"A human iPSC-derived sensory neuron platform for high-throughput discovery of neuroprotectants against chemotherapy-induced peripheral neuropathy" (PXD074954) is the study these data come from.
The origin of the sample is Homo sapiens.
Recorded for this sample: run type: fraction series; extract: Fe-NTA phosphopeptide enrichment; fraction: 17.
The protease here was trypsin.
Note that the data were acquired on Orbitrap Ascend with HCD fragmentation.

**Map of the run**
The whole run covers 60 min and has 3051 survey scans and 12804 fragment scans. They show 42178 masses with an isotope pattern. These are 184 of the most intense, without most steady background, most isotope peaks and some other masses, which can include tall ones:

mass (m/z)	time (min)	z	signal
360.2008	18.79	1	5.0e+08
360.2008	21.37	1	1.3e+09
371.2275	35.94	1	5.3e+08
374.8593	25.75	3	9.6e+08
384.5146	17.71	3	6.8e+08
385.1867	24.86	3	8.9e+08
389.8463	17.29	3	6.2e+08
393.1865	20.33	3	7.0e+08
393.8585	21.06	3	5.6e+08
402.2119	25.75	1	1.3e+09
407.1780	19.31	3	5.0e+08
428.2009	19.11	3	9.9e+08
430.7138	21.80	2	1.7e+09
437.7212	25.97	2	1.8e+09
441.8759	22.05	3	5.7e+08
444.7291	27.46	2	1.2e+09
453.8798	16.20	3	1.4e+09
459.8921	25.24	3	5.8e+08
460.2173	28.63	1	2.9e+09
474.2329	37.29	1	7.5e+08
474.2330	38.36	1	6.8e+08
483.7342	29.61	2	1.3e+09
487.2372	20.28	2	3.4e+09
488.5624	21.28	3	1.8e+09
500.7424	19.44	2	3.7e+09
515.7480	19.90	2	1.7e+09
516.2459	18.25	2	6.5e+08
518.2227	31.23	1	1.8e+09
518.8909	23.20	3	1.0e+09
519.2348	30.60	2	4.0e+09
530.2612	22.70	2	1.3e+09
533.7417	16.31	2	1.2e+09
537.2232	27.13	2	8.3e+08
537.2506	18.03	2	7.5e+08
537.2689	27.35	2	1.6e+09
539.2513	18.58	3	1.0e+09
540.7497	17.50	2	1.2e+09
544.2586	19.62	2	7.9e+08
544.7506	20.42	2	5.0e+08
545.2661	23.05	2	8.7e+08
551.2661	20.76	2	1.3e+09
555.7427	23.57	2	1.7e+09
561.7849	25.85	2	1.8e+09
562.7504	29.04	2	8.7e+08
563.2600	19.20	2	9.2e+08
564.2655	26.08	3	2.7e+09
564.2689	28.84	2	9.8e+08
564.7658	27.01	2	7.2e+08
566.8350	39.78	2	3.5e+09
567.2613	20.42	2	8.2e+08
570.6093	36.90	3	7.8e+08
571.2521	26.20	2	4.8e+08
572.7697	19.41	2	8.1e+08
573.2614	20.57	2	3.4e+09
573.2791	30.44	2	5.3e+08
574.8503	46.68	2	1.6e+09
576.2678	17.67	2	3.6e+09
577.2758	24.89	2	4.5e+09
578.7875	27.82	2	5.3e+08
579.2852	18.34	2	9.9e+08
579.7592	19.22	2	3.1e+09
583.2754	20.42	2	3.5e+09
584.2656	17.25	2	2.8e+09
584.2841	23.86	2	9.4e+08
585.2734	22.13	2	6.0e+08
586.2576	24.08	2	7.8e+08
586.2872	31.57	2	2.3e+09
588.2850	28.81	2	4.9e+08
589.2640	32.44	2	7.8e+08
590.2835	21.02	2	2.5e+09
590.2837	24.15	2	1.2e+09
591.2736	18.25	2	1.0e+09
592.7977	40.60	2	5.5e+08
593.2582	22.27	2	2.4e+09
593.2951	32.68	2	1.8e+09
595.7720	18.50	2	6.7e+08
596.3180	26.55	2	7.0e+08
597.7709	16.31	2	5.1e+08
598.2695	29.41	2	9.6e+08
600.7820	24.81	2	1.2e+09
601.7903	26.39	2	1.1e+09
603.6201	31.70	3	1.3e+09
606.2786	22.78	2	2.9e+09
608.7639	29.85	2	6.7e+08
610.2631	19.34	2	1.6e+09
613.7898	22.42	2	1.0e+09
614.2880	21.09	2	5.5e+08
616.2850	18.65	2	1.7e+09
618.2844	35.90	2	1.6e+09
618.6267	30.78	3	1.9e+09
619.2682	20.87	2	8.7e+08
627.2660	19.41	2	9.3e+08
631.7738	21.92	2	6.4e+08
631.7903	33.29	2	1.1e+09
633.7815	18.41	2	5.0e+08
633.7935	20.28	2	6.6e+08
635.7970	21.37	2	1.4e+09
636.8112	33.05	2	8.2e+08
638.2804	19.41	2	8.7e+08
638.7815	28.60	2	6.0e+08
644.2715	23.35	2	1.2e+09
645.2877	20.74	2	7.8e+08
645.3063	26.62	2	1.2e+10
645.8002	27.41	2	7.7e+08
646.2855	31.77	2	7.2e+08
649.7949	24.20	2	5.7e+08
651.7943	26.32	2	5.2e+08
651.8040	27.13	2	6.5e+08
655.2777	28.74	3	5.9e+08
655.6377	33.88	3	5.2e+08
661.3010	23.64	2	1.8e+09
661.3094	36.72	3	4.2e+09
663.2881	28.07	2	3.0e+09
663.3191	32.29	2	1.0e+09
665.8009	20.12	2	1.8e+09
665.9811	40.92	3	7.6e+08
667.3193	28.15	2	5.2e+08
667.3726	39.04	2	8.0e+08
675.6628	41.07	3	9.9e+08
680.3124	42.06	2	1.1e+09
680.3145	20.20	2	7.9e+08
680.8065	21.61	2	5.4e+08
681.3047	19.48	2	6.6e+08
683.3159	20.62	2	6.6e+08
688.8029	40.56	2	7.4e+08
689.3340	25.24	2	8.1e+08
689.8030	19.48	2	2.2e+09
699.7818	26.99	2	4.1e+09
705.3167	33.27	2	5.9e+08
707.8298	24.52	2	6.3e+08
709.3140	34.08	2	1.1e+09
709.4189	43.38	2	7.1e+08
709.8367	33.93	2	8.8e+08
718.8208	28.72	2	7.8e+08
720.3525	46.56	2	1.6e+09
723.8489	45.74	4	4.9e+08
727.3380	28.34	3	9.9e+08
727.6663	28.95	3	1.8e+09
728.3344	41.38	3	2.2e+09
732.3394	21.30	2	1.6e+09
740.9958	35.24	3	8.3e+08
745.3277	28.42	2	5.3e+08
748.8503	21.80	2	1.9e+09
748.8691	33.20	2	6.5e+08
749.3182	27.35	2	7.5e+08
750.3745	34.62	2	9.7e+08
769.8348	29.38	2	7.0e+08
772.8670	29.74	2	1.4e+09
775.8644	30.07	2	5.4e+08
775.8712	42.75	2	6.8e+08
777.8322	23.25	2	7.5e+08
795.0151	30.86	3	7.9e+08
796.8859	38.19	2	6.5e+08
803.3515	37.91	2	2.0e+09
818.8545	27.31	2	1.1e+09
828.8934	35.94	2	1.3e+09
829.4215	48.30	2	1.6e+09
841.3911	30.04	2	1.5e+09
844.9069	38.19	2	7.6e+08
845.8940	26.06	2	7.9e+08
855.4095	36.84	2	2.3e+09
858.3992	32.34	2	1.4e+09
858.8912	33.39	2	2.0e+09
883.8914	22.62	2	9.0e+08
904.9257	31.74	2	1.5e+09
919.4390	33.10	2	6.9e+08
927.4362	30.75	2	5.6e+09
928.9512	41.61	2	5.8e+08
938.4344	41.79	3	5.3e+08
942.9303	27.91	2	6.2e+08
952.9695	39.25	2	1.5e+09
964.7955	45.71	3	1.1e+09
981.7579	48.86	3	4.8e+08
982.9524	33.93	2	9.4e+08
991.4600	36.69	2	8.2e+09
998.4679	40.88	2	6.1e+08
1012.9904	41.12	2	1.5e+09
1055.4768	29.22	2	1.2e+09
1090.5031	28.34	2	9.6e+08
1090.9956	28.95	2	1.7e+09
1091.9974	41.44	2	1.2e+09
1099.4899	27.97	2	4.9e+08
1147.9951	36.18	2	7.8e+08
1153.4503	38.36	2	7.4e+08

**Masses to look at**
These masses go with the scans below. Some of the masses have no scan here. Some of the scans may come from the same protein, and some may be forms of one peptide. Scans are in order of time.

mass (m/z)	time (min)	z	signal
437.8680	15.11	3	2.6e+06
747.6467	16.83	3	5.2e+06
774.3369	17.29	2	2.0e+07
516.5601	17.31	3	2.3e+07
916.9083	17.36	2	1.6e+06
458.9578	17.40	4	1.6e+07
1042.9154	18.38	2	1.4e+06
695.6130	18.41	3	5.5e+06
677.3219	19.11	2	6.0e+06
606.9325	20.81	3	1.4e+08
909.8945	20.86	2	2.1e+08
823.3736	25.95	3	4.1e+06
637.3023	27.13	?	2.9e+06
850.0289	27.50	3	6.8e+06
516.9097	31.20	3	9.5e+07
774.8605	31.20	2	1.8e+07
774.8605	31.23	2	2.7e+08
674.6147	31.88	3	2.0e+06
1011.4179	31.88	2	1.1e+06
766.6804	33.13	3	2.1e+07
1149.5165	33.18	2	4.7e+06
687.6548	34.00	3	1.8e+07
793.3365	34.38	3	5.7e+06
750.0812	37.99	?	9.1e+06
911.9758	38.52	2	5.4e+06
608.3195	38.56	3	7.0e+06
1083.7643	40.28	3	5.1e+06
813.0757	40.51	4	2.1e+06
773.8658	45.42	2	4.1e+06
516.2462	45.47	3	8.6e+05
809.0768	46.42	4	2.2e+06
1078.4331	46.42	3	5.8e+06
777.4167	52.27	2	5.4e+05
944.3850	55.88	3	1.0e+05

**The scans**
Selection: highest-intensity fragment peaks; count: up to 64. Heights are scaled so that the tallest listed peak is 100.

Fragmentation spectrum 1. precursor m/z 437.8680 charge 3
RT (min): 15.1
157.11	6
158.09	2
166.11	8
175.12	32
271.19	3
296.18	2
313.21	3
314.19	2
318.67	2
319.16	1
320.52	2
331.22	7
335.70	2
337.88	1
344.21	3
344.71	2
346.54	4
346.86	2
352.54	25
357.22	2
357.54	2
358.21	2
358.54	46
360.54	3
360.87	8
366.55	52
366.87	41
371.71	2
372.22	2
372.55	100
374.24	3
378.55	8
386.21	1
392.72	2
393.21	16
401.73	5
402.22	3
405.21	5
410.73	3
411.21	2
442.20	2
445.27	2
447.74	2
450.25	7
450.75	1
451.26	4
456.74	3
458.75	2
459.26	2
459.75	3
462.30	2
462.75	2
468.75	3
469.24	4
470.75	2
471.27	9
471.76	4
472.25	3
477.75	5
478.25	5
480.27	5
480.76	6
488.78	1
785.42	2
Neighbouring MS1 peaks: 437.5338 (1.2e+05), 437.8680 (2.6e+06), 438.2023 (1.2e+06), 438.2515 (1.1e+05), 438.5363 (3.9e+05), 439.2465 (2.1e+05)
Best match: [TMTpro]-S[Phospho]AS[Phospho]RDRR 90%
Identified fragments:
175.12: y1 +R
331.22: y2 +R
166.11: y2++
157.11: y1-H2O
158.09: y1-NH3
313.21: y2-H2O
314.19: y2-NH3
371.71: y6-H3PO4++
445.27: b2-H3PO4
442.20: b5-H3PO4++
405.21: precursor-H3PO4+++

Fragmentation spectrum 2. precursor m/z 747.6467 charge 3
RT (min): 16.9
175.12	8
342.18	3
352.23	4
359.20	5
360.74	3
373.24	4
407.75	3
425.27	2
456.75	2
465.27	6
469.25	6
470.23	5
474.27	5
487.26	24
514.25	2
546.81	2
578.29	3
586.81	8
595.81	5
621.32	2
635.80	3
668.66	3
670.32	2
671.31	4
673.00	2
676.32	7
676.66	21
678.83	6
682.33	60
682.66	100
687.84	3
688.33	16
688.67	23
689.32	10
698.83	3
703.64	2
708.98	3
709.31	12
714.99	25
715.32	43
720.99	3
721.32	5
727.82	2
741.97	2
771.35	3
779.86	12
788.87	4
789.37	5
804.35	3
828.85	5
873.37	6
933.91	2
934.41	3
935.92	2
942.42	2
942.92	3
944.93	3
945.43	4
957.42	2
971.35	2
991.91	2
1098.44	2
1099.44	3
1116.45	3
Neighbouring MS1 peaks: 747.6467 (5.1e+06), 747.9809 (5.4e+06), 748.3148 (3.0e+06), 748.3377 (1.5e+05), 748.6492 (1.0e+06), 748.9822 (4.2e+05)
Best match: [TMTpro]-RQRS[Phospho]DQDS[Phospho]DSDQPSR 98%
Identified fragments:
175.12: y1 +R
359.20: y3 +PS
487.26: y4 +Q
689.32: y6 +SD
804.35: y7 +D
971.35: y8 +S[Phospho]
373.24: b3++ +[TMTpro]-RQR
514.25: b5++ +S[Phospho]D
635.80: b7++ +QD
342.18: y3-NH3
469.25: y4-H2O
470.23: y4-NH3
671.31: y6-H2O
873.37: y8-H3PO4
1116.45: y10-H3PO4
407.75: b4-H3PO4++
465.27: b5-H3PO4++
586.81: b7-H3PO4++
727.82: b9-H3PO4++
828.85: b11-H3PO4++
714.99: precursor-H3PO4+++
741.97: precursor-NH3+++
715.32: precursor-H3PO4+++ 13C

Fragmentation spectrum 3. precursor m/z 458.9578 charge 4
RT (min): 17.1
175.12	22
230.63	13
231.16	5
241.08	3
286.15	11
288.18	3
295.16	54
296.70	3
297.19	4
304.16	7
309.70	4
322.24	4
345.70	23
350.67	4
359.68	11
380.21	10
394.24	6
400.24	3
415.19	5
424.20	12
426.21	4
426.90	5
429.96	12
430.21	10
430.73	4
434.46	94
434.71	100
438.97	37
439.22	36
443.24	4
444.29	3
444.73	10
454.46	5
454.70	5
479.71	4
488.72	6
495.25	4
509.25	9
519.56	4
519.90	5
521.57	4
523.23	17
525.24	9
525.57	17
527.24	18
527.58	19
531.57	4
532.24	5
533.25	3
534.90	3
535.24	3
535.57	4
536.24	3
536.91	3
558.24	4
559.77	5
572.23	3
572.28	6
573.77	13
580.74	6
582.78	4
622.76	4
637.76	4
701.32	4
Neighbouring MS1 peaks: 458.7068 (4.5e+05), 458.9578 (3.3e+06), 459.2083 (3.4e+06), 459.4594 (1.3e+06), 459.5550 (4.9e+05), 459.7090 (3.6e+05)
Best match: [TMTpro]-RNDS[Phospho]EEEERER 99%
Identified fragments:
175.12: y1 +R
304.16: y2 +E
230.63: y3++ +R
295.16: y4++ +E
359.68: y5++ +E
424.20: y6++ +E
488.72: y7++ +E
231.16: b1++ +[TMTpro]-R
288.18: b2++ +N
345.70: b3++ +D
558.24: b6++ +S[Phospho]EE
622.76: b7++ +E
286.15: y2-H2O
443.24: y3-NH3
572.28: y4-NH3
701.32: y5-NH3
350.67: y5-H2O++
415.19: y6-H2O++
479.71: y7-H2O++
523.23: y8-H3PO4++
580.74: y9-H3PO4++
637.76: y10-H3PO4++
380.21: b4-H3PO4++
444.73: b5-H3PO4++
509.25: b6-H3PO4++
573.77: b7-H3PO4++
434.46: precursor-H3PO4++++
454.46: precursor-H2O++++
454.70: precursor-NH3++++
434.71: precursor-H3PO4++++ 13C

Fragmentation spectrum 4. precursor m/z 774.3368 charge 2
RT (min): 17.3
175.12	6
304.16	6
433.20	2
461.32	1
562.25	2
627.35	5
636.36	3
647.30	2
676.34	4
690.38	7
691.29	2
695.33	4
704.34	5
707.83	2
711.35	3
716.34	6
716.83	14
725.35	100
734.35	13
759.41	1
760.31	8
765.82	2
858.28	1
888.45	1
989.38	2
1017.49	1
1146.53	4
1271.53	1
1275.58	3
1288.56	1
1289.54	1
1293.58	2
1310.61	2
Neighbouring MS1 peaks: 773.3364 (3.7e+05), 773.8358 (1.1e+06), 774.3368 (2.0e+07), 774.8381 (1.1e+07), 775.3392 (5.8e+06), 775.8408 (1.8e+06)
Best match: [TMTpro]-RNDS[Phospho]EEEER 99%
Identified fragments:
175.12: y1 +R
304.16: y2 +E
433.20: y3 +E
562.25: y4 +E
691.29: y5 +E
858.28: y6 +S[Phospho]
461.32: b1 +[TMTpro]-R
690.38: b3 +ND
760.31: y6-H3PO4
989.38: y8-H3PO4
759.41: b4-H3PO4
888.45: b5-H3PO4
1017.49: b6-H3PO4
1146.53: b7-H3PO4
1275.58: b8-H3PO4
725.35: precursor-H3PO4++
765.82: precursor-NH3++

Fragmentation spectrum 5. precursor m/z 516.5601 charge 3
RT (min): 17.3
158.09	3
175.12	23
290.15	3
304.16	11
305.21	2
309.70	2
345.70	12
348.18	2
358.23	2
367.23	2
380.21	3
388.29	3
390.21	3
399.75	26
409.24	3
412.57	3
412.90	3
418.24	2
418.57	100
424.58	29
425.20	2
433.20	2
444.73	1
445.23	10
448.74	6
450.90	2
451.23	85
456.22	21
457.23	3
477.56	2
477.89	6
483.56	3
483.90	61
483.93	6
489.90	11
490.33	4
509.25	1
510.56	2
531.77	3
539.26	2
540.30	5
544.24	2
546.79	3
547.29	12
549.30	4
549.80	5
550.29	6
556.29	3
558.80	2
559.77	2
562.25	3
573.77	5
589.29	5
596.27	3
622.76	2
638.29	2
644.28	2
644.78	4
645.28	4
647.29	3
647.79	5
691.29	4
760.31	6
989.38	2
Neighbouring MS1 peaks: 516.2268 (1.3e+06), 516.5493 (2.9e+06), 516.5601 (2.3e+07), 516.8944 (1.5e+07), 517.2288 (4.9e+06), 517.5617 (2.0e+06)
The same neutral mass as scan 4, at another charge and at about the same time. Recurring here: that scan's y1, y2, y3, y4 and y5.
Best match: [TMTpro]-RNDS[Phospho]EEEER 99%
Identified fragments:
175.12: y1 +R
304.16: y2 +E
433.20: y3 +E
562.25: y4 +E
691.29: y5 +E
345.70: b3++ +[TMTpro]-RND
622.76: b7++
158.09: y1-NH3
544.24: y4-H2O
760.31: y6-H3PO4
989.38: y8-H3PO4
380.21: b4-H3PO4++
444.73: b5-H3PO4++
509.25: b6-H3PO4++
573.77: b7-H3PO4++
638.29: b8-H3PO4++
483.90: precursor-H3PO4+++
510.56: precursor-H2O+++
305.21: intact tag

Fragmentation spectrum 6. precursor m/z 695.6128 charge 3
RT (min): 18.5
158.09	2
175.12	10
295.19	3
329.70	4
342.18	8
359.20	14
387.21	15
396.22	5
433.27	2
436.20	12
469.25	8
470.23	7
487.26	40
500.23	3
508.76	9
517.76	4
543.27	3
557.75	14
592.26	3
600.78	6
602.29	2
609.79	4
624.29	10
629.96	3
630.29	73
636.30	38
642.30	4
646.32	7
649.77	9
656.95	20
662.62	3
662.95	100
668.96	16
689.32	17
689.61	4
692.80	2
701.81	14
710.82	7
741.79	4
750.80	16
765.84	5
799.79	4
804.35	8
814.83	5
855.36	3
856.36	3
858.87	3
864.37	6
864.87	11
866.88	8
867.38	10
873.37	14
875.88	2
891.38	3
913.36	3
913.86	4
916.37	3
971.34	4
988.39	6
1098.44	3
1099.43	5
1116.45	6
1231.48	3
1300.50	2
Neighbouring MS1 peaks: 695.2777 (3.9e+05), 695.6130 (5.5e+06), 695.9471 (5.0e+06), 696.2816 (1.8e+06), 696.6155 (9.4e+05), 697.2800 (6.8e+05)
Relative to scan 2, the neutral mass is about 156.10 Da lighter. Shared peaks include that scan's y1, y3, y4, y6, y7 and y8. Moved by the same mass, divided by the ion's charge: that scan's b3++ to 295.19 (b2++ here), b5++ to 436.20 (b4++ here), b7++ to 557.75 (b6++ here).
Best match: [TMTpro]-QRS[Phospho]DQDS[Phospho]DSDQPSR 99%
Identified fragments:
175.12: y1 +R
359.20: y3 +PS
487.26: y4 +Q
602.29: y5 +D
689.32: y6 +S
804.35: y7 +D
971.34: y8 +S[Phospho]
433.27: b1 +[TMTpro]-Q
295.19: b2++ +R
436.20: b4++ +S[Phospho]D
500.23: b5++ +Q
557.75: b6++ +D
799.79: b10++
158.09: y1-NH3
342.18: y3-NH3
469.25: y4-H2O
470.23: y4-NH3
873.37: y8-H3PO4
988.39: y9-H3PO4
1116.45: y10-H3PO4
1231.48: y11-H3PO4
329.70: b3-H3PO4++
387.21: b4-H3PO4++
508.76: b6-H3PO4++
592.26: b7-H3PO4++
649.77: b8-H3PO4++
750.80: b10-H3PO4++
814.83: b11-H3PO4++
662.95: precursor-H3PO4+++
689.61: precursor-H2O+++

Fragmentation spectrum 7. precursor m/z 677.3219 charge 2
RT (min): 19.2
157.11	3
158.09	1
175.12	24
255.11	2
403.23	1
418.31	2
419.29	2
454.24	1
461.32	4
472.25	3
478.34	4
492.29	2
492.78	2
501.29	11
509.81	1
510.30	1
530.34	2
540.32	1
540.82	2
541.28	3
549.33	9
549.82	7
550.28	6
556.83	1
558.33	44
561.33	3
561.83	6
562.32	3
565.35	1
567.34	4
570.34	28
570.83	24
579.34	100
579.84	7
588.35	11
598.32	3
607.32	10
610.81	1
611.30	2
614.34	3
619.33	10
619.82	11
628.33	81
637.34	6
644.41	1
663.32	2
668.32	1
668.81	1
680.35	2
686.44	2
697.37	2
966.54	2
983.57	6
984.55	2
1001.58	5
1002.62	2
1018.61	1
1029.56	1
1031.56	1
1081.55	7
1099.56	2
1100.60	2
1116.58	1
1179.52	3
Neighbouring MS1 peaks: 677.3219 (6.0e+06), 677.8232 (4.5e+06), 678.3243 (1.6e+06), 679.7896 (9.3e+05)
Best match: [TMTpro]-RS[Phospho]RS[Phospho]IDR 99%
Identified fragments:
175.12: y1 +R
403.23: y3 +ID
461.32: b1 +[TMTpro]-R
1179.52: b6
157.11: y1-H2O
158.09: y1-NH3
472.25: y4-H3PO4
530.34: b2-H3PO4
686.44: b3-H3PO4
1081.55: b6-H3PO4
541.28: b6-H3PO4++
628.33: precursor-H3PO4++
668.32: precursor-H2O++
668.81: precursor-NH3++

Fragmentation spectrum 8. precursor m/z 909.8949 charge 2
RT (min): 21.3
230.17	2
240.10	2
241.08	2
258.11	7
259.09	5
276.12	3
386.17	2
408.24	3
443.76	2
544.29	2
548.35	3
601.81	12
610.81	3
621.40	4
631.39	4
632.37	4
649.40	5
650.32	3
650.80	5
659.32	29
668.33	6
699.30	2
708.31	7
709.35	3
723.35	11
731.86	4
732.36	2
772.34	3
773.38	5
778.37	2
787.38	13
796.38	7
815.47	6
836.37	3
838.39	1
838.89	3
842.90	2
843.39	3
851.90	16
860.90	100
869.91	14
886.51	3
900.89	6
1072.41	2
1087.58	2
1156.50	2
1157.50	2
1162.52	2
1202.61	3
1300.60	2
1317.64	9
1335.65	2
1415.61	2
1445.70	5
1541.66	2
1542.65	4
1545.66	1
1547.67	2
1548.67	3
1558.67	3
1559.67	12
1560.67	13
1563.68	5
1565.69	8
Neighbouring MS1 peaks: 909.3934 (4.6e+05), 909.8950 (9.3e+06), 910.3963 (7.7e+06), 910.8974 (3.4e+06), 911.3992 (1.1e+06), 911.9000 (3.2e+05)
Best match: [TMTpro]-SRTPS[Phospho]ASNDDQQE 95%
Identified fragments:
276.12: y2 +QE
548.35: b2 +[TMTpro]-SR
649.40: b3 +T
650.80: b9++
1415.61: b10 +D
708.31: b10++
772.34: b11++ +Q
836.37: b12++ +Q
258.11: y2-H2O
259.09: y2-NH3
386.17: y3-H2O
1072.41: y10-H3PO4
631.39: b3-H2O
632.37: b3-NH3
815.47: b5-H3PO4
886.51: b6-H3PO4
443.76: b6-H3PO4++
1087.58: b8-H3PO4
544.29: b8-H3PO4++
1202.61: b9-H3PO4
601.81: b9-H3PO4++
1317.64: b10-H3PO4
659.32: b10-H3PO4++
699.30: b10-H2O++
1445.70: b11-H3PO4
723.35: b11-H3PO4++
787.38: b12-H3PO4++
621.40: a3
860.90: precursor-H3PO4++
900.89: precursor-H2O++

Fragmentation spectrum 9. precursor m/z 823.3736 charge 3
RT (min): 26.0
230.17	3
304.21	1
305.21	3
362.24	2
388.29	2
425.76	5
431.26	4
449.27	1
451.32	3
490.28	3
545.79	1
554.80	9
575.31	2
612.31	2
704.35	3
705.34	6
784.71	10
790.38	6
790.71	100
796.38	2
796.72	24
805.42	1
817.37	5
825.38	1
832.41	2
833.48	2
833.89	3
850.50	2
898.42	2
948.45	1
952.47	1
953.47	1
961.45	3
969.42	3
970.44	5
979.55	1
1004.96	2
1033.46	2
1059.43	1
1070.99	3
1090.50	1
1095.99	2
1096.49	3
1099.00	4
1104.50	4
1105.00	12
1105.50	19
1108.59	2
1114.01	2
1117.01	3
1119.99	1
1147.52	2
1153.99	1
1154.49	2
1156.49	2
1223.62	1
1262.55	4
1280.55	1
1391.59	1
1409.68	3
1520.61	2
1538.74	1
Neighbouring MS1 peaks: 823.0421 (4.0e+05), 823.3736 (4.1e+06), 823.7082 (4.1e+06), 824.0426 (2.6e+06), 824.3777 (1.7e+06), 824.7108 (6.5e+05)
Best match: [TMTpro]-GSGS[Phospho]EQEGEDEEGGERK[TMTpro] 60%; alternatively [TMTpro]-GS[Phospho]GSEQEGEDEEGGERK[TMTpro] 40%
Positional isomers that this scan does not fully resolve.
Identified fragments (first sequence):
451.32: y1 +K[TMTpro]
304.21: y2++ +R
850.50: y5 +GGE
425.76: y5++
979.55: y6 +E
490.28: y6++
1108.59: y7 +E
554.80: y7++
1223.62: y8 +D
612.31: y8++
1409.68: y10 +GE
705.34: y10++
1538.74: y11 +E
833.89: y12++ +Q
898.42: y13++ +E
362.24: b1 +[TMTpro]-G
449.27: b2 +S
1059.43: b7
833.48: y5-NH3
545.79: y7-H2O++
825.38: y12-NH3++
1004.96: y16-H3PO4++
431.26: b2-H2O
575.31: b4-H3PO4
704.35: b5-H3PO4
832.41: b6-H3PO4
961.45: b7-H3PO4
1147.52: b9-H3PO4
1262.55: b10-H3PO4
1391.59: b11-H3PO4
790.71: precursor-H3PO4+++
817.37: precursor-H2O+++
305.21: intact tag

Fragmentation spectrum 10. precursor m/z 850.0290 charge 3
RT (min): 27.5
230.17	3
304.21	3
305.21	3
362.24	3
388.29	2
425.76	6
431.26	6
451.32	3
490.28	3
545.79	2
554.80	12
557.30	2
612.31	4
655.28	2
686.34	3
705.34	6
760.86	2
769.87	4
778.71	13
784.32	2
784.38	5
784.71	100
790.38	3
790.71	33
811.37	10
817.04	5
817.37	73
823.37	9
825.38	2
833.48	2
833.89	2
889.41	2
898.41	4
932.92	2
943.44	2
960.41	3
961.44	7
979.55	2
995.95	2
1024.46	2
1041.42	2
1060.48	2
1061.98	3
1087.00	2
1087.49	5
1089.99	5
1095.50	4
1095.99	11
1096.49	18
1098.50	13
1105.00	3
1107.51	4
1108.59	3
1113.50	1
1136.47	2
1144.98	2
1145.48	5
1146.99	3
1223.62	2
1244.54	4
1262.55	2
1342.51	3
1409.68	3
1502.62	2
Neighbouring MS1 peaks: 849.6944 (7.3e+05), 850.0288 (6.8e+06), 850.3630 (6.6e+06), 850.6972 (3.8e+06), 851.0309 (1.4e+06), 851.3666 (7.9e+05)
Best match: [TMTpro]-GS[Phospho]GS[Phospho]EQEGEDEEGGERK[TMTpro] 99%
Identified fragments:
451.32: y1 +K[TMTpro]
304.21: y2++ +R
425.76: y5++ +GGE
979.55: y6 +E
490.28: y6++
1108.59: y7 +E
554.80: y7++
1223.62: y8 +D
612.31: y8++
1409.68: y10 +GE
705.34: y10++
769.87: y11++ +E
833.89: y12++ +Q
898.41: y13++ +E
362.24: b1 +[TMTpro]-G
833.48: y5-NH3
545.79: y7-H2O++
760.86: y11-H2O++
825.38: y12-NH3++
889.41: y13-H2O++
932.92: y14-H3PO4++
961.44: y15-H3PO4++
431.26: b2-H3PO4
655.28: b4-H3PO4
784.32: b5-H3PO4
1041.42: b7-H3PO4
1342.51: b10-H3PO4
817.37: precursor-H3PO4+++
305.21: intact tag

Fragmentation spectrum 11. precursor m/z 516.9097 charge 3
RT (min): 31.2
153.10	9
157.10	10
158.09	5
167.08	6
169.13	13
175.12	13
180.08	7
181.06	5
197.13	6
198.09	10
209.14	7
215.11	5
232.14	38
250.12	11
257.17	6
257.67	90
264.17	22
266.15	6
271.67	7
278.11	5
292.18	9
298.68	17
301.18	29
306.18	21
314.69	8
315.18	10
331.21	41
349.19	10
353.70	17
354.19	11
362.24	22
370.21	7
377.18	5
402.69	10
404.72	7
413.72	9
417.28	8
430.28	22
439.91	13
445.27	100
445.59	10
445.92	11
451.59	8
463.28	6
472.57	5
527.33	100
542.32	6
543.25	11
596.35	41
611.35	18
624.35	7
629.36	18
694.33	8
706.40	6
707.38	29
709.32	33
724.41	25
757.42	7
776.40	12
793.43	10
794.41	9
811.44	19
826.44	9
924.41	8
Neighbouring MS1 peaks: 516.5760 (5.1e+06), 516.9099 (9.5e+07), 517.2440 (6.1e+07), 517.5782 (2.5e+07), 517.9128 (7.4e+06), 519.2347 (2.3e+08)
Best match: [TMTpro]-GT[Phospho]PSQS[Phospho]PVVGR 99%
Identified fragments:
175.12: y1 +R
232.14: y2 +G
331.21: y3 +V
430.28: y4 +V
527.33: y5 +P
264.17: y5++
694.33: y6 +S[Phospho]
362.24: b1 +[TMTpro]-G
543.25: b2 +T[Phospho]
158.09: y1-NH3
215.11: y2-NH3
596.35: y6-H3PO4
298.68: y6-H3PO4++
724.41: y7-H3PO4
402.69: y7-H2O++
811.44: y8-H3PO4
445.27: b2-H3PO4
542.32: b3-H3PO4
629.36: b4-H3PO4
709.32: b4-H2O
757.42: b5-H3PO4
924.41: b6-H3PO4
157.10: int VG
169.13: int PV-CO
197.13: int PV

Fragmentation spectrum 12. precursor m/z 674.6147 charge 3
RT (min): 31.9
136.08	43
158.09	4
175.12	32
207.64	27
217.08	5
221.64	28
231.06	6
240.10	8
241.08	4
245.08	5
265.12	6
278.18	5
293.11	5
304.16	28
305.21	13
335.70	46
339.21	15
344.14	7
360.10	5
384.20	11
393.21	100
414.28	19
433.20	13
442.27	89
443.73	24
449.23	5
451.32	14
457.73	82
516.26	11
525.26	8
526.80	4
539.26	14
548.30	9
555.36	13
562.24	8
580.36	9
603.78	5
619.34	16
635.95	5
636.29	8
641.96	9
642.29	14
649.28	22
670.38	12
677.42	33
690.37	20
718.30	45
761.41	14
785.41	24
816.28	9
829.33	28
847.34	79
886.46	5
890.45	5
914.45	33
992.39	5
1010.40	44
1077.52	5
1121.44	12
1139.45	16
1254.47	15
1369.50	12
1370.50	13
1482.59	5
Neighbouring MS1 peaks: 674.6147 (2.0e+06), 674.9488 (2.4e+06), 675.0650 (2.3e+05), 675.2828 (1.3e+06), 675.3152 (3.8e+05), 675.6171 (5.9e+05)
Best match: [TMTpro]-HLDDEYES[Phospho]SEEER 95%
Identified fragments:
175.12: y1 +R
304.16: y2 +E
433.20: y3 +E
562.24: y4 +E
649.28: y5 +S
816.28: y6 +S[Phospho]
442.27: b1 +[TMTpro]-H
221.64: b1++
555.36: b2 +L
278.18: b2++
670.38: b3 +D
335.70: b3++
785.41: b4 +D
393.21: b4++
914.45: b5 +E
457.73: b5++
1077.52: b6 +Y
539.26: b6++
603.78: b7++ +E
158.09: y1-NH3
718.30: y6-H3PO4
847.34: y7-H3PO4
1010.40: y8-H3PO4
1139.45: y9-H3PO4
1254.47: y10-H3PO4
1369.50: y11-H3PO4
1482.59: y12-H3PO4
384.20: b4-H2O++
414.28: a1
886.46: a5
641.96: precursor-H3PO4+++
217.08: int SE
231.06: int DD
245.08: int DE
265.12: int EY-CO
293.11: int EY
344.14: int LDD
360.10: int DDE
136.08: imm. Y
305.21: intact tag
642.29: precursor-H3PO4+++ 13C
1370.50: y11-H3PO4 13C

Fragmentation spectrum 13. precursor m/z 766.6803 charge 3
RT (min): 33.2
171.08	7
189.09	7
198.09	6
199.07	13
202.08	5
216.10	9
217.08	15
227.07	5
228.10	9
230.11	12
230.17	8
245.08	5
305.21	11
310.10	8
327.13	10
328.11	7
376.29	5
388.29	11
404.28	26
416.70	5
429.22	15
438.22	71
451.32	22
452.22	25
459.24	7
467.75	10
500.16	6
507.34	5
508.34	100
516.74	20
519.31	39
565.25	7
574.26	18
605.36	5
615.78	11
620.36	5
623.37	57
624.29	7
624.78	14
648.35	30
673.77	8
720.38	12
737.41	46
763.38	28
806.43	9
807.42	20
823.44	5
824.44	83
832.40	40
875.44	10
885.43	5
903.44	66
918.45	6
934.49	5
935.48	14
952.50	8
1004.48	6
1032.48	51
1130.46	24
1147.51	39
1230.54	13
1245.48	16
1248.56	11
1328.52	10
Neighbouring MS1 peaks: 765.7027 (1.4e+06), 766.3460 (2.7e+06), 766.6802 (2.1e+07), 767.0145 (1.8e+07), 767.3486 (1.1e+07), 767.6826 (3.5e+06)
Best match: [TMTpro]-VDEDS[Phospho]AEDTQSNDGK[TMTpro] 99%
Identified fragments:
451.32: y1 +K[TMTpro]
508.34: y2 +G
623.37: y3 +D
737.41: y4 +N
824.44: y5 +S
952.50: y6 +Q
404.28: b1 +[TMTpro]-V
519.31: b2 +D
648.35: b3 +E
763.38: b4 +D
1130.46: b7 +S[Phospho]AE
1245.48: b8 +D
605.36: y3-H2O
720.38: y4-NH3
806.43: y5-H2O
807.42: y5-NH3
934.49: y6-H2O
935.48: y6-NH3
467.75: y6-H2O++
832.40: b5-H3PO4
903.44: b6-H3PO4
1032.48: b7-H3PO4
1147.51: b8-H3PO4
1248.56: b9-H3PO4
1328.52: b9-H2O
376.29: a1
620.36: a3
189.09: int DT-CO
198.09: int QS-H2O
199.07: int DT-H2O
202.08: int SN
216.10: int QS
217.08: int DT
227.07: int DE-H2O
230.11: int TQ
245.08: int DE
305.21: intact tag

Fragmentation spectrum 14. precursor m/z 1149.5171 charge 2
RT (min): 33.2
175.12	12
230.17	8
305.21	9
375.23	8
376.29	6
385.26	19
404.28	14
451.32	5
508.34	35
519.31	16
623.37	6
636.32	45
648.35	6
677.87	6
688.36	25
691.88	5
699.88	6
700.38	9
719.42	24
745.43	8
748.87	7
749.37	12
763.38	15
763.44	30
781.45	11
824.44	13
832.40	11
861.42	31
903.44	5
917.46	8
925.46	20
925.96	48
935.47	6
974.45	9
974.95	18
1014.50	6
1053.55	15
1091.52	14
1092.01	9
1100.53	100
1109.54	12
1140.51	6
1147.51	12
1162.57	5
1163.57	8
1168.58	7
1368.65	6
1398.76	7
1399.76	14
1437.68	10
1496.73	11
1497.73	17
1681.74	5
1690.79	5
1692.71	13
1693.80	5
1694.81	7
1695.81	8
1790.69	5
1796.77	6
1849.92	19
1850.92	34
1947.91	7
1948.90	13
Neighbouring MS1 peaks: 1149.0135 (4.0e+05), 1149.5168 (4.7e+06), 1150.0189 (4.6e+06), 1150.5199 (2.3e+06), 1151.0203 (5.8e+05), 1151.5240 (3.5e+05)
Same neutral mass as scan 13, in a different charge state and at about the same time. Recurring here: that scan's b1, b2, b3, b4, y1, y2, y3 and y5.
Best match: [TMTpro]-VDEDS[Phospho]AEDTQSNDGK[TMTpro] 99%
Identified fragments:
451.32: y1 +K[TMTpro]
508.34: y2 +G
623.37: y3 +D
824.44: y5 +SN
1053.55: y7 +TQ
1168.58: y8 +D
1368.65: y10 +AE
404.28: b1 +[TMTpro]-V
519.31: b2 +D
648.35: b3 +E
763.38: b4 +D
1790.69: b13
935.47: y6-NH3
1437.68: y11-H3PO4
1681.74: y13-H3PO4
1796.77: y14-H3PO4
832.40: b5-H3PO4
903.44: b6-H3PO4
1147.51: b8-H3PO4
1692.71: b13-H3PO4
376.29: a1
1100.53: precursor-H3PO4++
1140.51: precursor-H2O++
305.21: intact tag

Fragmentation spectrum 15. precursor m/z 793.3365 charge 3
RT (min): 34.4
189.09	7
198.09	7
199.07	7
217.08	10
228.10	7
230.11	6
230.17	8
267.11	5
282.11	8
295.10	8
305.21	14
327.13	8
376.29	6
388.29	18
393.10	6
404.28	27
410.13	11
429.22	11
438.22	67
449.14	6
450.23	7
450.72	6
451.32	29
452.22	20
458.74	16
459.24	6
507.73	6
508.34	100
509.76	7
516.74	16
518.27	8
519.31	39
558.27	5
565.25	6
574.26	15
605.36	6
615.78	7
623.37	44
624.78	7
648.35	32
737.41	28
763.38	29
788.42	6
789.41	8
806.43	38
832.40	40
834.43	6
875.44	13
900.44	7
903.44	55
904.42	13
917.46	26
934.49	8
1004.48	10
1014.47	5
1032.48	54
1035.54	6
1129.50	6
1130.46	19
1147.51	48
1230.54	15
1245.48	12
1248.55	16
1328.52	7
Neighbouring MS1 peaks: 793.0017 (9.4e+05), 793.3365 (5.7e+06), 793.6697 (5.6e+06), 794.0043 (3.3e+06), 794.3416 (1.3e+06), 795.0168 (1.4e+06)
Compared with scan 14, the neutral mass is about 79.97 Da heavier. Recurring here: that scan's b1, b2, b3, b4, y1, y2 and y3. Moved by the same mass: scan 14's y5 to 904.42.
Best match: [TMTpro]-VDEDS[Phospho]AEDTQS[Phospho]NDGK[TMTpro] 98%
Identified fragments:
451.32: y1 +K[TMTpro]
508.34: y2 +G
623.37: y3 +D
737.41: y4 +N
904.42: y5 +S[Phospho]
516.74: y6++ +Q
624.78: y8++ +DT
404.28: b1 +[TMTpro]-V
519.31: b2 +D
648.35: b3 +E
763.38: b4 +D
1130.46: b7 +S[Phospho]AE
1245.48: b8 +D
605.36: y3-H2O
806.43: y5-H3PO4
934.49: y6-H3PO4
1014.47: y6-H2O
507.73: y6-H2O++
1035.54: y7-H3PO4
518.27: y7-H3PO4++
615.78: y8-H2O++
832.40: b5-H3PO4
903.44: b6-H3PO4
1147.51: b8-H3PO4
1328.52: b9-H2O
376.29: a1
189.09: int DT-CO
199.07: int DT-H2O
217.08: int DT
230.11: int TQ
305.21: intact tag

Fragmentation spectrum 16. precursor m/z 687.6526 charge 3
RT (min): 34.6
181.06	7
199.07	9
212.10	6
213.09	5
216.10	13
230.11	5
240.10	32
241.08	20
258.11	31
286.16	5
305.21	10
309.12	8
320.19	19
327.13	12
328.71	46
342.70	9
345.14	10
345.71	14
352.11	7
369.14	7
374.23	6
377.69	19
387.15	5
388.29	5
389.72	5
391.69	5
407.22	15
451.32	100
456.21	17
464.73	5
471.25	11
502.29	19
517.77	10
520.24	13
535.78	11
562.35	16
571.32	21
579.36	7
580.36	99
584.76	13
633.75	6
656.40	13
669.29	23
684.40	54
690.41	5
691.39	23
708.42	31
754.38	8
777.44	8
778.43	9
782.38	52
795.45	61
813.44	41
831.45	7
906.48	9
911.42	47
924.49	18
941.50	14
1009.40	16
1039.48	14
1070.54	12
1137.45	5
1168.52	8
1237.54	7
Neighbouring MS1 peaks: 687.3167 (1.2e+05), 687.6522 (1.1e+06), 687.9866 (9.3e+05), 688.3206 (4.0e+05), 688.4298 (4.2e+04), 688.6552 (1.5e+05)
Best match: [TMTpro]-S[Phospho]QS[Phospho]IEQESQEK[TMTpro] 99%
Identified fragments:
451.32: y1 +K[TMTpro]
580.36: y2 +E
708.42: y3 +Q
795.45: y4 +S
924.49: y5 +E
1009.40: b5
1137.45: b6 +Q
562.35: y2-H2O
690.41: y3-H2O
691.39: y3-NH3
345.71: y3-H2O++
777.44: y4-H2O
778.43: y4-NH3
389.72: y4-NH3++
906.48: y5-H2O
517.77: y6-H2O++
502.29: b2-H3PO4
669.29: b3-H3PO4
782.38: b4-H3PO4
911.42: b5-H3PO4
1039.48: b6-H3PO4
1168.52: b7-H3PO4
216.10: int SQ
230.11: int EQ-CO
240.10: int EQ-H2O
258.11: int EQ
327.13: int QES-H2O
345.14: int QES
369.14: int EQE-H2O
387.15: int EQE
305.21: intact tag

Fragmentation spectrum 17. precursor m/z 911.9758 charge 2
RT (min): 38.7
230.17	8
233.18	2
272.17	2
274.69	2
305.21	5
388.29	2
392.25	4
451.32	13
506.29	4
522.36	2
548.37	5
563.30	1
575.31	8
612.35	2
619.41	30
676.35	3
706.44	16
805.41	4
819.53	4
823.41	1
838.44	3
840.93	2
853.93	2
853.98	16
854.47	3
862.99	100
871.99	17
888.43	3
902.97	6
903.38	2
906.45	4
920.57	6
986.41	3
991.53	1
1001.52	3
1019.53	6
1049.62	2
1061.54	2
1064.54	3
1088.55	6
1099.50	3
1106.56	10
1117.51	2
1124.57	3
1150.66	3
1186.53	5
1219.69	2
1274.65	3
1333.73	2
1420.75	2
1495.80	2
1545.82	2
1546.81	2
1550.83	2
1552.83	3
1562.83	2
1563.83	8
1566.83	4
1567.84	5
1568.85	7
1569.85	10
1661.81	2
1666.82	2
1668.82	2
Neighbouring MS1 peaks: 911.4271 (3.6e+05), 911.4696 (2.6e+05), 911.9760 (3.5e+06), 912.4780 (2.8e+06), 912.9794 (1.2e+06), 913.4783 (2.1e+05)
Best match: [TMTpro]-SNS[Phospho]TETLSPAK[TMTpro] 98%
Identified fragments:
451.32: y1 +K[TMTpro]
522.36: y2 +A
619.41: y3 +P
706.44: y4 +S
819.53: y5 +L
920.57: y6 +T
1049.62: y7 +E
1150.66: y8 +T
392.25: b1 +[TMTpro]-S
506.29: b2 +N
903.38: b5 +S[Phospho]TE
1117.51: b7 +TL
1219.69: y9-H3PO4
1333.73: y10-H3PO4
575.31: b3-H3PO4
676.35: b4-H3PO4
805.41: b5-H3PO4
906.45: b6-H3PO4
986.41: b6-H2O
1019.53: b7-H3PO4
1099.50: b7-H2O
1106.56: b8-H3PO4
1186.53: b8-H2O
1274.65: b10-H3PO4
862.99: precursor-H3PO4++
902.97: precursor-H2O++
305.21: intact tag

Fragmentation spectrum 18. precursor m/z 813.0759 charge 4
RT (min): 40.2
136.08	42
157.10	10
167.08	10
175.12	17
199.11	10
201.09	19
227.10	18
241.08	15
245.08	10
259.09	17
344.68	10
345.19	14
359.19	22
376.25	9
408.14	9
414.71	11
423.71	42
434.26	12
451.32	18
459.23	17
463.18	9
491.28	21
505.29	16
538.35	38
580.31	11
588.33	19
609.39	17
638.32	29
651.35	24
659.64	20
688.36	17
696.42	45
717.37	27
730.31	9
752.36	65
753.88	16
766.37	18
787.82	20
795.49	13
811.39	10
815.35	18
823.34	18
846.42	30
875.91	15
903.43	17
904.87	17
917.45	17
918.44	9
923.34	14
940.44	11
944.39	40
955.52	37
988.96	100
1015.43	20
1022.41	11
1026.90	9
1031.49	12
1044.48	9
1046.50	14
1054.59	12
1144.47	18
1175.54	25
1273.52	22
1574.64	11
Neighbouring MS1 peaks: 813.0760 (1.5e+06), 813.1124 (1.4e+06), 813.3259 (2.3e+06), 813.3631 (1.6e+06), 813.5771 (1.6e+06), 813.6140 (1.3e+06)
Best match: [TMTpro]-EGM[Oxidation]NPSYDEYADS[Phospho]DEDQHDAYLER 99%
Identified fragments:
175.12: y1 +R
580.31: y4 +YLE
651.35: y5 +A
766.37: y6 +D
903.43: y7 +H
1031.49: y8 +Q
434.26: b1 +[TMTpro]-E
491.28: b2 +G
638.32: b3 +M[Oxidation]
752.36: b4 +N
730.31: y12-H3PO4++
1574.64: y13-H3PO4
787.82: y13-H3PO4++
823.34: y14-H3PO4++
904.87: y15-H3PO4++
1026.90: y17-H3PO4++
688.36: b4-CH4SO
918.44: b6-H2O
408.14: int YDE
463.18: int PSYD
136.08: imm. Y

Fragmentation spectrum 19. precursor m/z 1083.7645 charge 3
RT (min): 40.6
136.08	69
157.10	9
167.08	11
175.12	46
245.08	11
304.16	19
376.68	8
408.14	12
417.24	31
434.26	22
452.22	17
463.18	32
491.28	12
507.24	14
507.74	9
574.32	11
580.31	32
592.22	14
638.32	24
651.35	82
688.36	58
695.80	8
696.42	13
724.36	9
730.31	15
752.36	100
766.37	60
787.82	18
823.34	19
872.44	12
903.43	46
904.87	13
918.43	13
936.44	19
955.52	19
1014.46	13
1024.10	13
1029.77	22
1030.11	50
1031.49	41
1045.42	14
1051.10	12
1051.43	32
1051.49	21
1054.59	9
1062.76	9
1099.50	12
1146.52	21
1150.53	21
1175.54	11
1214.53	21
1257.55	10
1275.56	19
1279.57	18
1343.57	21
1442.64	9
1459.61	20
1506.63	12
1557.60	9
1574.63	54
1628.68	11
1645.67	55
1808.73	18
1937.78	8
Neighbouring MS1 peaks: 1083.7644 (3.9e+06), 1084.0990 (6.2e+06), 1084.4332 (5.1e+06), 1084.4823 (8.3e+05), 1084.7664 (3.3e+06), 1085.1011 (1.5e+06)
Same neutral mass as scan 18, in a different charge state and at about the same time. Shared peaks include scan 18's b3, b4, y1, y4, y5, y6, y7 and y8.
Best match: [TMTpro]-EGM[Oxidation]NPSYDEYADS[Phospho]DEDQHDAYLER 99%
Identified fragments:
175.12: y1 +R
304.16: y2 +E
417.24: y3 +L
580.31: y4 +Y
651.35: y5 +A
766.37: y6 +D
903.43: y7 +H
452.22: y7++
1031.49: y8 +Q
1146.52: y9 +D
1275.56: y10 +E
695.80: y11++ +D
434.26: b1 +[TMTpro]-E
491.28: b2 +G
638.32: b3 +M[Oxidation]
752.36: b4 +N
936.44: b6 +PS
1099.50: b7 +Y
1214.53: b8 +D
1343.57: b9 +E
1506.63: b10 +Y
1014.46: y8-NH3
507.24: y8-H2O++
507.74: y8-NH3++
1257.55: y10-H2O
1459.61: y12-H3PO4
730.31: y12-H3PO4++
1574.63: y13-H3PO4
787.82: y13-H3PO4++
1645.67: y14-H3PO4
823.34: y14-H3PO4++
1808.73: y15-H3PO4
904.87: y15-H3PO4++
1937.78: y16-H3PO4
574.32: b3-CH4SO
688.36: b4-CH4SO
872.44: b6-CH4SO
918.43: b6-H2O
1150.53: b8-CH4SO
1279.57: b9-CH4SO
1442.64: b10-CH4SO
724.36: a4
1051.10: precursor-H3PO4+++
245.08: int DE
408.14: int YDE
463.18: int PSYD
592.22: int PSYDE
136.08: imm. Y
1051.43: precursor-H3PO4+++ 13C

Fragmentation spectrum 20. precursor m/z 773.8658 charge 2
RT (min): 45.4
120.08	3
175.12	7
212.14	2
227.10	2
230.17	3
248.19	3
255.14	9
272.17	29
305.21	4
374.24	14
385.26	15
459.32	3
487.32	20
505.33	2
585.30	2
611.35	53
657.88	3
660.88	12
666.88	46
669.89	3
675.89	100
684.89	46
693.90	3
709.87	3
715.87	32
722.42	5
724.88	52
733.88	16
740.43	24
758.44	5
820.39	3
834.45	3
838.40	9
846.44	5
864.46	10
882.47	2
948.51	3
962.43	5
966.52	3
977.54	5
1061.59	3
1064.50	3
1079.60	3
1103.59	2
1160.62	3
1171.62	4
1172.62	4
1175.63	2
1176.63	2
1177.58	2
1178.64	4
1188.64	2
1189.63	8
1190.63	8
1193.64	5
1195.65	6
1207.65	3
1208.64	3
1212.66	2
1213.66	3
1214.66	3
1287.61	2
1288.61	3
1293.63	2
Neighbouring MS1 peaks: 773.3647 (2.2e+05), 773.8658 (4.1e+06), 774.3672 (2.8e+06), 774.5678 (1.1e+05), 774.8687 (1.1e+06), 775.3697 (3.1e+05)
Best match: [TMTpro]-S[Phospho]LPSS[Phospho]PELPR 90%; alternatively [TMTpro]-S[Phospho]LPS[Phospho]SPELPR 10%
Positional isomers that this scan does not fully resolve.
Identified fragments (first sequence):
175.12: y1 +R
272.17: y2 +P
385.26: y3 +L
611.35: y5 +PE
962.43: y8 +PSS[Phospho]
585.30: b2 +[TMTpro]-S[Phospho]L
255.14: y2-NH3
864.46: y8-H3PO4
977.54: y9-H3PO4
487.32: b2-H3PO4
838.40: b5-H3PO4
1064.50: b7-H3PO4
1177.58: b8-H3PO4
724.88: precursor-H3PO4++
305.21: intact tag

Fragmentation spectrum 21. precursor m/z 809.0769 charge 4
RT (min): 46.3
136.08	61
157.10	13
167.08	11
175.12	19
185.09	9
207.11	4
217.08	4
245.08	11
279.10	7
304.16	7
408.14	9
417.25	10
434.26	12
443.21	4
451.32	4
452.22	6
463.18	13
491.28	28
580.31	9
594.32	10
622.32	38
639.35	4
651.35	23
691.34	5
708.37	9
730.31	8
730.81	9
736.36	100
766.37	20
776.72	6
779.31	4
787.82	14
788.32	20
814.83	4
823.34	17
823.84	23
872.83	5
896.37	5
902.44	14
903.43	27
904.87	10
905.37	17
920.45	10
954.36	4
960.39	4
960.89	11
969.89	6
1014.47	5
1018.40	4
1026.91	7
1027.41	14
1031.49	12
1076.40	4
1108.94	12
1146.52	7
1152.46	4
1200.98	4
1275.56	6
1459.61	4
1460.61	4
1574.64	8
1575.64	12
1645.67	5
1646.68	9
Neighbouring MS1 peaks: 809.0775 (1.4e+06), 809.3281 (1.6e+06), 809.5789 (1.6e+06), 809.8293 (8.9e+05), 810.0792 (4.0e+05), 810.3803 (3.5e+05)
Relative to scan 19, the neutral mass is about 15.99 Da lighter. Shared peaks include that scan's y4, y5, y6, y7, y7++, y8, y9 and y10. Moved by the same mass: that scan's b3 to 622.32, b4 to 736.36, b6 to 920.45.
Best match: [TMTpro]-EGMNPSYDEYADS[Phospho]DEDQHDAYLER 99%
Identified fragments:
175.12: y1 +R
304.16: y2 +E
417.25: y3 +L
580.31: y4 +Y
651.35: y5 +A
766.37: y6 +D
903.43: y7 +H
452.22: y7++
1031.49: y8 +Q
1146.52: y9 +D
1275.56: y10 +E
434.26: b1 +[TMTpro]-E
491.28: b2 +G
622.32: b3 +M
736.36: b4 +N
920.45: b6 +PS
1014.47: y8-NH3
1459.61: y12-H3PO4
730.31: y12-H3PO4++
1574.64: y13-H3PO4
787.82: y13-H3PO4++
1645.67: y14-H3PO4
823.34: y14-H3PO4++
904.87: y15-H3PO4++
1026.91: y17-H3PO4++
902.44: b6-H2O
594.32: a3
708.37: a4
157.10: int PS-CO
167.08: int PS-H2O
185.09: int PS
217.08: int DE-CO
245.08: int DE
279.10: int YD
408.14: int YDE
463.18: int PSYD
136.08: imm. Y
730.81: y12-H3PO4++ 13C
788.32: y13-H3PO4++ 13C
823.84: y14-H3PO4++ 13C
905.37: y15-H3PO4++ 13C
1027.41: y17-H3PO4++ 13C
1460.61: y12-H3PO4 13C
1575.64: y13-H3PO4 13C
1646.68: y14-H3PO4 13C

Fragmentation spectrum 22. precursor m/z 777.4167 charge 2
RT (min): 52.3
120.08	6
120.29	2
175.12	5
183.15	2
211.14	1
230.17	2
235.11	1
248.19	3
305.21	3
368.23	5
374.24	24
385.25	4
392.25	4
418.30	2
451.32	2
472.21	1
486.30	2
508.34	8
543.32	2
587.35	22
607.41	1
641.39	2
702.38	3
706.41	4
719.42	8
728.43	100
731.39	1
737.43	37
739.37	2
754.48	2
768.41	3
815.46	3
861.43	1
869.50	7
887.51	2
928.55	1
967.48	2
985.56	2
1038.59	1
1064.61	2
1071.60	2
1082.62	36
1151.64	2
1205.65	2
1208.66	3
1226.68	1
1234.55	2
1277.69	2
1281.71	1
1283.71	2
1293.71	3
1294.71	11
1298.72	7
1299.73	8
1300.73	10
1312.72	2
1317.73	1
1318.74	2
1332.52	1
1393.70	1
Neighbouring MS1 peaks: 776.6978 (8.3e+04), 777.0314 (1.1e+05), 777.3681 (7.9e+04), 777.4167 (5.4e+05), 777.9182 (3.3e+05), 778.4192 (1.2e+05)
Best match: [TMTpro]-S[Phospho]PGLLDTTPIR 99%
Identified fragments:
175.12: y1 +R
385.25: y3 +PI
486.30: y4 +T
587.35: y5 +T
702.38: y6 +D
815.46: y7 +L
928.55: y8 +L
985.56: y9 +G
1082.62: y10 +P
472.21: b1 +[TMTpro]-S[Phospho]
739.37: b4 +PGL
967.48: b6 +LD
368.23: y3-NH3
1064.61: y10-H2O
641.39: b4-H3PO4
754.48: b5-H3PO4
869.50: b6-H3PO4
1071.60: b8-H3PO4
728.43: precursor-H3PO4++
768.41: precursor-H2O++
183.15: int PI-CO
211.14: int PI
305.21: intact tag

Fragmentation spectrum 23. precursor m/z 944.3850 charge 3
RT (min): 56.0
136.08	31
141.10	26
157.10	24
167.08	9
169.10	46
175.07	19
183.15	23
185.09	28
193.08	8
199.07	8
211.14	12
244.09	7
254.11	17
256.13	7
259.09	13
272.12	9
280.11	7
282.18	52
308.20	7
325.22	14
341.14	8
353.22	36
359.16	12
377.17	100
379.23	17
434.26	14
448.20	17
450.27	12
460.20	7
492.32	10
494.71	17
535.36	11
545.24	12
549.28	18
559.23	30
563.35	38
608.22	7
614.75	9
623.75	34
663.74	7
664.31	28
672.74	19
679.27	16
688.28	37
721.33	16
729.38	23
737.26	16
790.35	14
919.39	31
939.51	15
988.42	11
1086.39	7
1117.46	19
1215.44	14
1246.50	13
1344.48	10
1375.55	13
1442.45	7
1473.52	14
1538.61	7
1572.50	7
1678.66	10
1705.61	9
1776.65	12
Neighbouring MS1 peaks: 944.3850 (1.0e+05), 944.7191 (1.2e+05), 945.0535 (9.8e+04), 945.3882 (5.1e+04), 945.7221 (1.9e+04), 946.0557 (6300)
Best match: [TMTpro]-EDDGS[Phospho]ES[Phospho]EEEYSAPLPALAPSSS 99%
Identified fragments:
193.08: y2 +SS
280.11: y3 +S
377.17: y4 +P
448.20: y5 +A
729.38: y8 +PAL
939.51: y10 +PL
434.26: b1 +[TMTpro]-E
549.28: b2 +D
664.31: b3 +D
721.33: b4 +G
1442.45: b9
175.07: y2-H2O
359.16: y4-H2O
790.35: b5-H3PO4
919.39: b6-H3PO4
1086.39: b7-H3PO4
1215.44: b8-H3PO4
1344.48: b9-H3PO4
1473.52: b10-H3PO4
254.11: int PSS-H2O
256.13: int SAP
272.12: int PSS
282.18: int APL
308.20: int PLP
353.22: int PALA
379.23: int APLP
450.27: int PALAP
492.32: int PLPAL
563.35: int PLPALA
136.08: imm. Y

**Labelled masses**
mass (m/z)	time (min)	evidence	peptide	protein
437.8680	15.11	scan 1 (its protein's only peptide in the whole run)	[TMTpro]-S[Phospho]AS[Phospho]RDRR	U2AF2 (rests on one peptide)
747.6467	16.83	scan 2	[TMTpro]-RQRS[Phospho]DQDS[Phospho]DSDQPSR	CTR9
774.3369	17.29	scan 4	[TMTpro]-RNDS[Phospho]EEEER	PAXBP1
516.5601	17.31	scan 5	[TMTpro]-RNDS[Phospho]EEEER	PAXBP1
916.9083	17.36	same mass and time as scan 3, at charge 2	[TMTpro]-RNDS[Phospho]EEEERER	PAXBP1
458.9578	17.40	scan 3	[TMTpro]-RNDS[Phospho]EEEERER	PAXBP1
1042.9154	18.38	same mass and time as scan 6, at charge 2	[TMTpro]-QRS[Phospho]DQDS[Phospho]DSDQPSR	CTR9
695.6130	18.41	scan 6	[TMTpro]-QRS[Phospho]DQDS[Phospho]DSDQPSR	CTR9
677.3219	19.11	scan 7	[TMTpro]-RS[Phospho]RS[Phospho]IDR	PRPF38B
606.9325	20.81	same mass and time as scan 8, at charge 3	[TMTpro]-SRTPS[Phospho]ASNDDQQE	SGTA
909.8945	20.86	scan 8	[TMTpro]-SRTPS[Phospho]ASNDDQQE	SGTA
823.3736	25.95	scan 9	[TMTpro]-GSGS[Phospho]EQEGEDEEGGERK[TMTpro] (site uncertain)	CTR9
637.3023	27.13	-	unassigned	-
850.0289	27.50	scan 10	[TMTpro]-GS[Phospho]GS[Phospho]EQEGEDEEGGERK[TMTpro]	CTR9
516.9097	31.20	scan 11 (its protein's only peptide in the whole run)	[TMTpro]-GT[Phospho]PSQS[Phospho]PVVGR	AGFG1 (rests on one peptide)
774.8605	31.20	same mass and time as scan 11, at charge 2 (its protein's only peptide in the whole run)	[TMTpro]-GT[Phospho]PSQS[Phospho]PVVGR	AGFG1 (rests on one peptide)
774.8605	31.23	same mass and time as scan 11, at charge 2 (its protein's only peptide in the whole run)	[TMTpro]-GT[Phospho]PSQS[Phospho]PVVGR	AGFG1 (rests on one peptide)
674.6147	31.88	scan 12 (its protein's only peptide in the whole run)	[TMTpro]-HLDDEYES[Phospho]SEEER	MAGED4 (rests on one peptide)
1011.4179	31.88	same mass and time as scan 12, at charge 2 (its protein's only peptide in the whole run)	[TMTpro]-HLDDEYES[Phospho]SEEER	MAGED4 (rests on one peptide)
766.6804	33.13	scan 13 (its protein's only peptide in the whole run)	[TMTpro]-VDEDS[Phospho]AEDTQSNDGK[TMTpro]	SLK (rests on one peptide)
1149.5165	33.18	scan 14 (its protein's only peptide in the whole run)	[TMTpro]-VDEDS[Phospho]AEDTQSNDGK[TMTpro]	SLK (rests on one peptide)
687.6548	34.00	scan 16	[TMTpro]-S[Phospho]QS[Phospho]IEQESQEK[TMTpro]	PRPF38B
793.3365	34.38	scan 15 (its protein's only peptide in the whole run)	[TMTpro]-VDEDS[Phospho]AEDTQS[Phospho]NDGK[TMTpro]	SLK (rests on one peptide)
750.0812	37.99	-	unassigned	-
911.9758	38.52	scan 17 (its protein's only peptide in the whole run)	[TMTpro]-SNS[Phospho]TETLSPAK[TMTpro]	ADAM22 (rests on one peptide)
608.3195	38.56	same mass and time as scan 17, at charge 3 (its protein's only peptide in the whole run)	[TMTpro]-SNS[Phospho]TETLSPAK[TMTpro]	ADAM22 (rests on one peptide)
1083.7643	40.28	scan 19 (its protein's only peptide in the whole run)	[TMTpro]-EGM[Oxidation]NPSYDEYADS[Phospho]DEDQHDAYLER	SSRP1 (rests on one peptide)
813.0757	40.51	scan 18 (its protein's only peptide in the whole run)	[TMTpro]-EGM[Oxidation]NPSYDEYADS[Phospho]DEDQHDAYLER	SSRP1 (rests on one peptide)
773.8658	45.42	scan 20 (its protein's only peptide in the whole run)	[TMTpro]-S[Phospho]LPSS[Phospho]PELPR (site uncertain)	TESK1 (rests on one peptide)
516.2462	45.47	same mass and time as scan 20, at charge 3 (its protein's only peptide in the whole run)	[TMTpro]-S[Phospho]LPSS[Phospho]PELPR (site uncertain)	TESK1 (rests on one peptide)
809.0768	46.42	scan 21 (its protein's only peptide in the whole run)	[TMTpro]-EGMNPSYDEYADS[Phospho]DEDQHDAYLER	SSRP1 (rests on one peptide)
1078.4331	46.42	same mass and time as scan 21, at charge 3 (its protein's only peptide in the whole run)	[TMTpro]-EGMNPSYDEYADS[Phospho]DEDQHDAYLER	SSRP1 (rests on one peptide)
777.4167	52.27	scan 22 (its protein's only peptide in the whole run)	[TMTpro]-S[Phospho]PGLLDTTPIR	SLX4 (rests on one peptide)
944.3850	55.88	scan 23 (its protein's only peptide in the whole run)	[TMTpro]-EDDGS[Phospho]ES[Phospho]EEEYSAPLPALAPSSS	PAM (rests on one peptide)

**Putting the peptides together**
- Scans 2, 6, 9 and 10: 3 peptides of RNA polymerase-associated protein CTR9 homolog (CTR9, Q6PD62). These scans cover residues 940-956 and 1078-1092 of its 1173 residues.
- Scans 3, 4 and 5: 2 peptides of PAX3- and PAX7-binding protein 1 (PAXBP1, Q9Y5B6). These scans cover residues 13-23 of its 917 residues.
- Scans 7 and 16: 2 peptides of Pre-mRNA-splicing factor 38B (PRPF38B, Q5VTL8). These scans cover residues 317-323 and 527-537 of its 546 residues.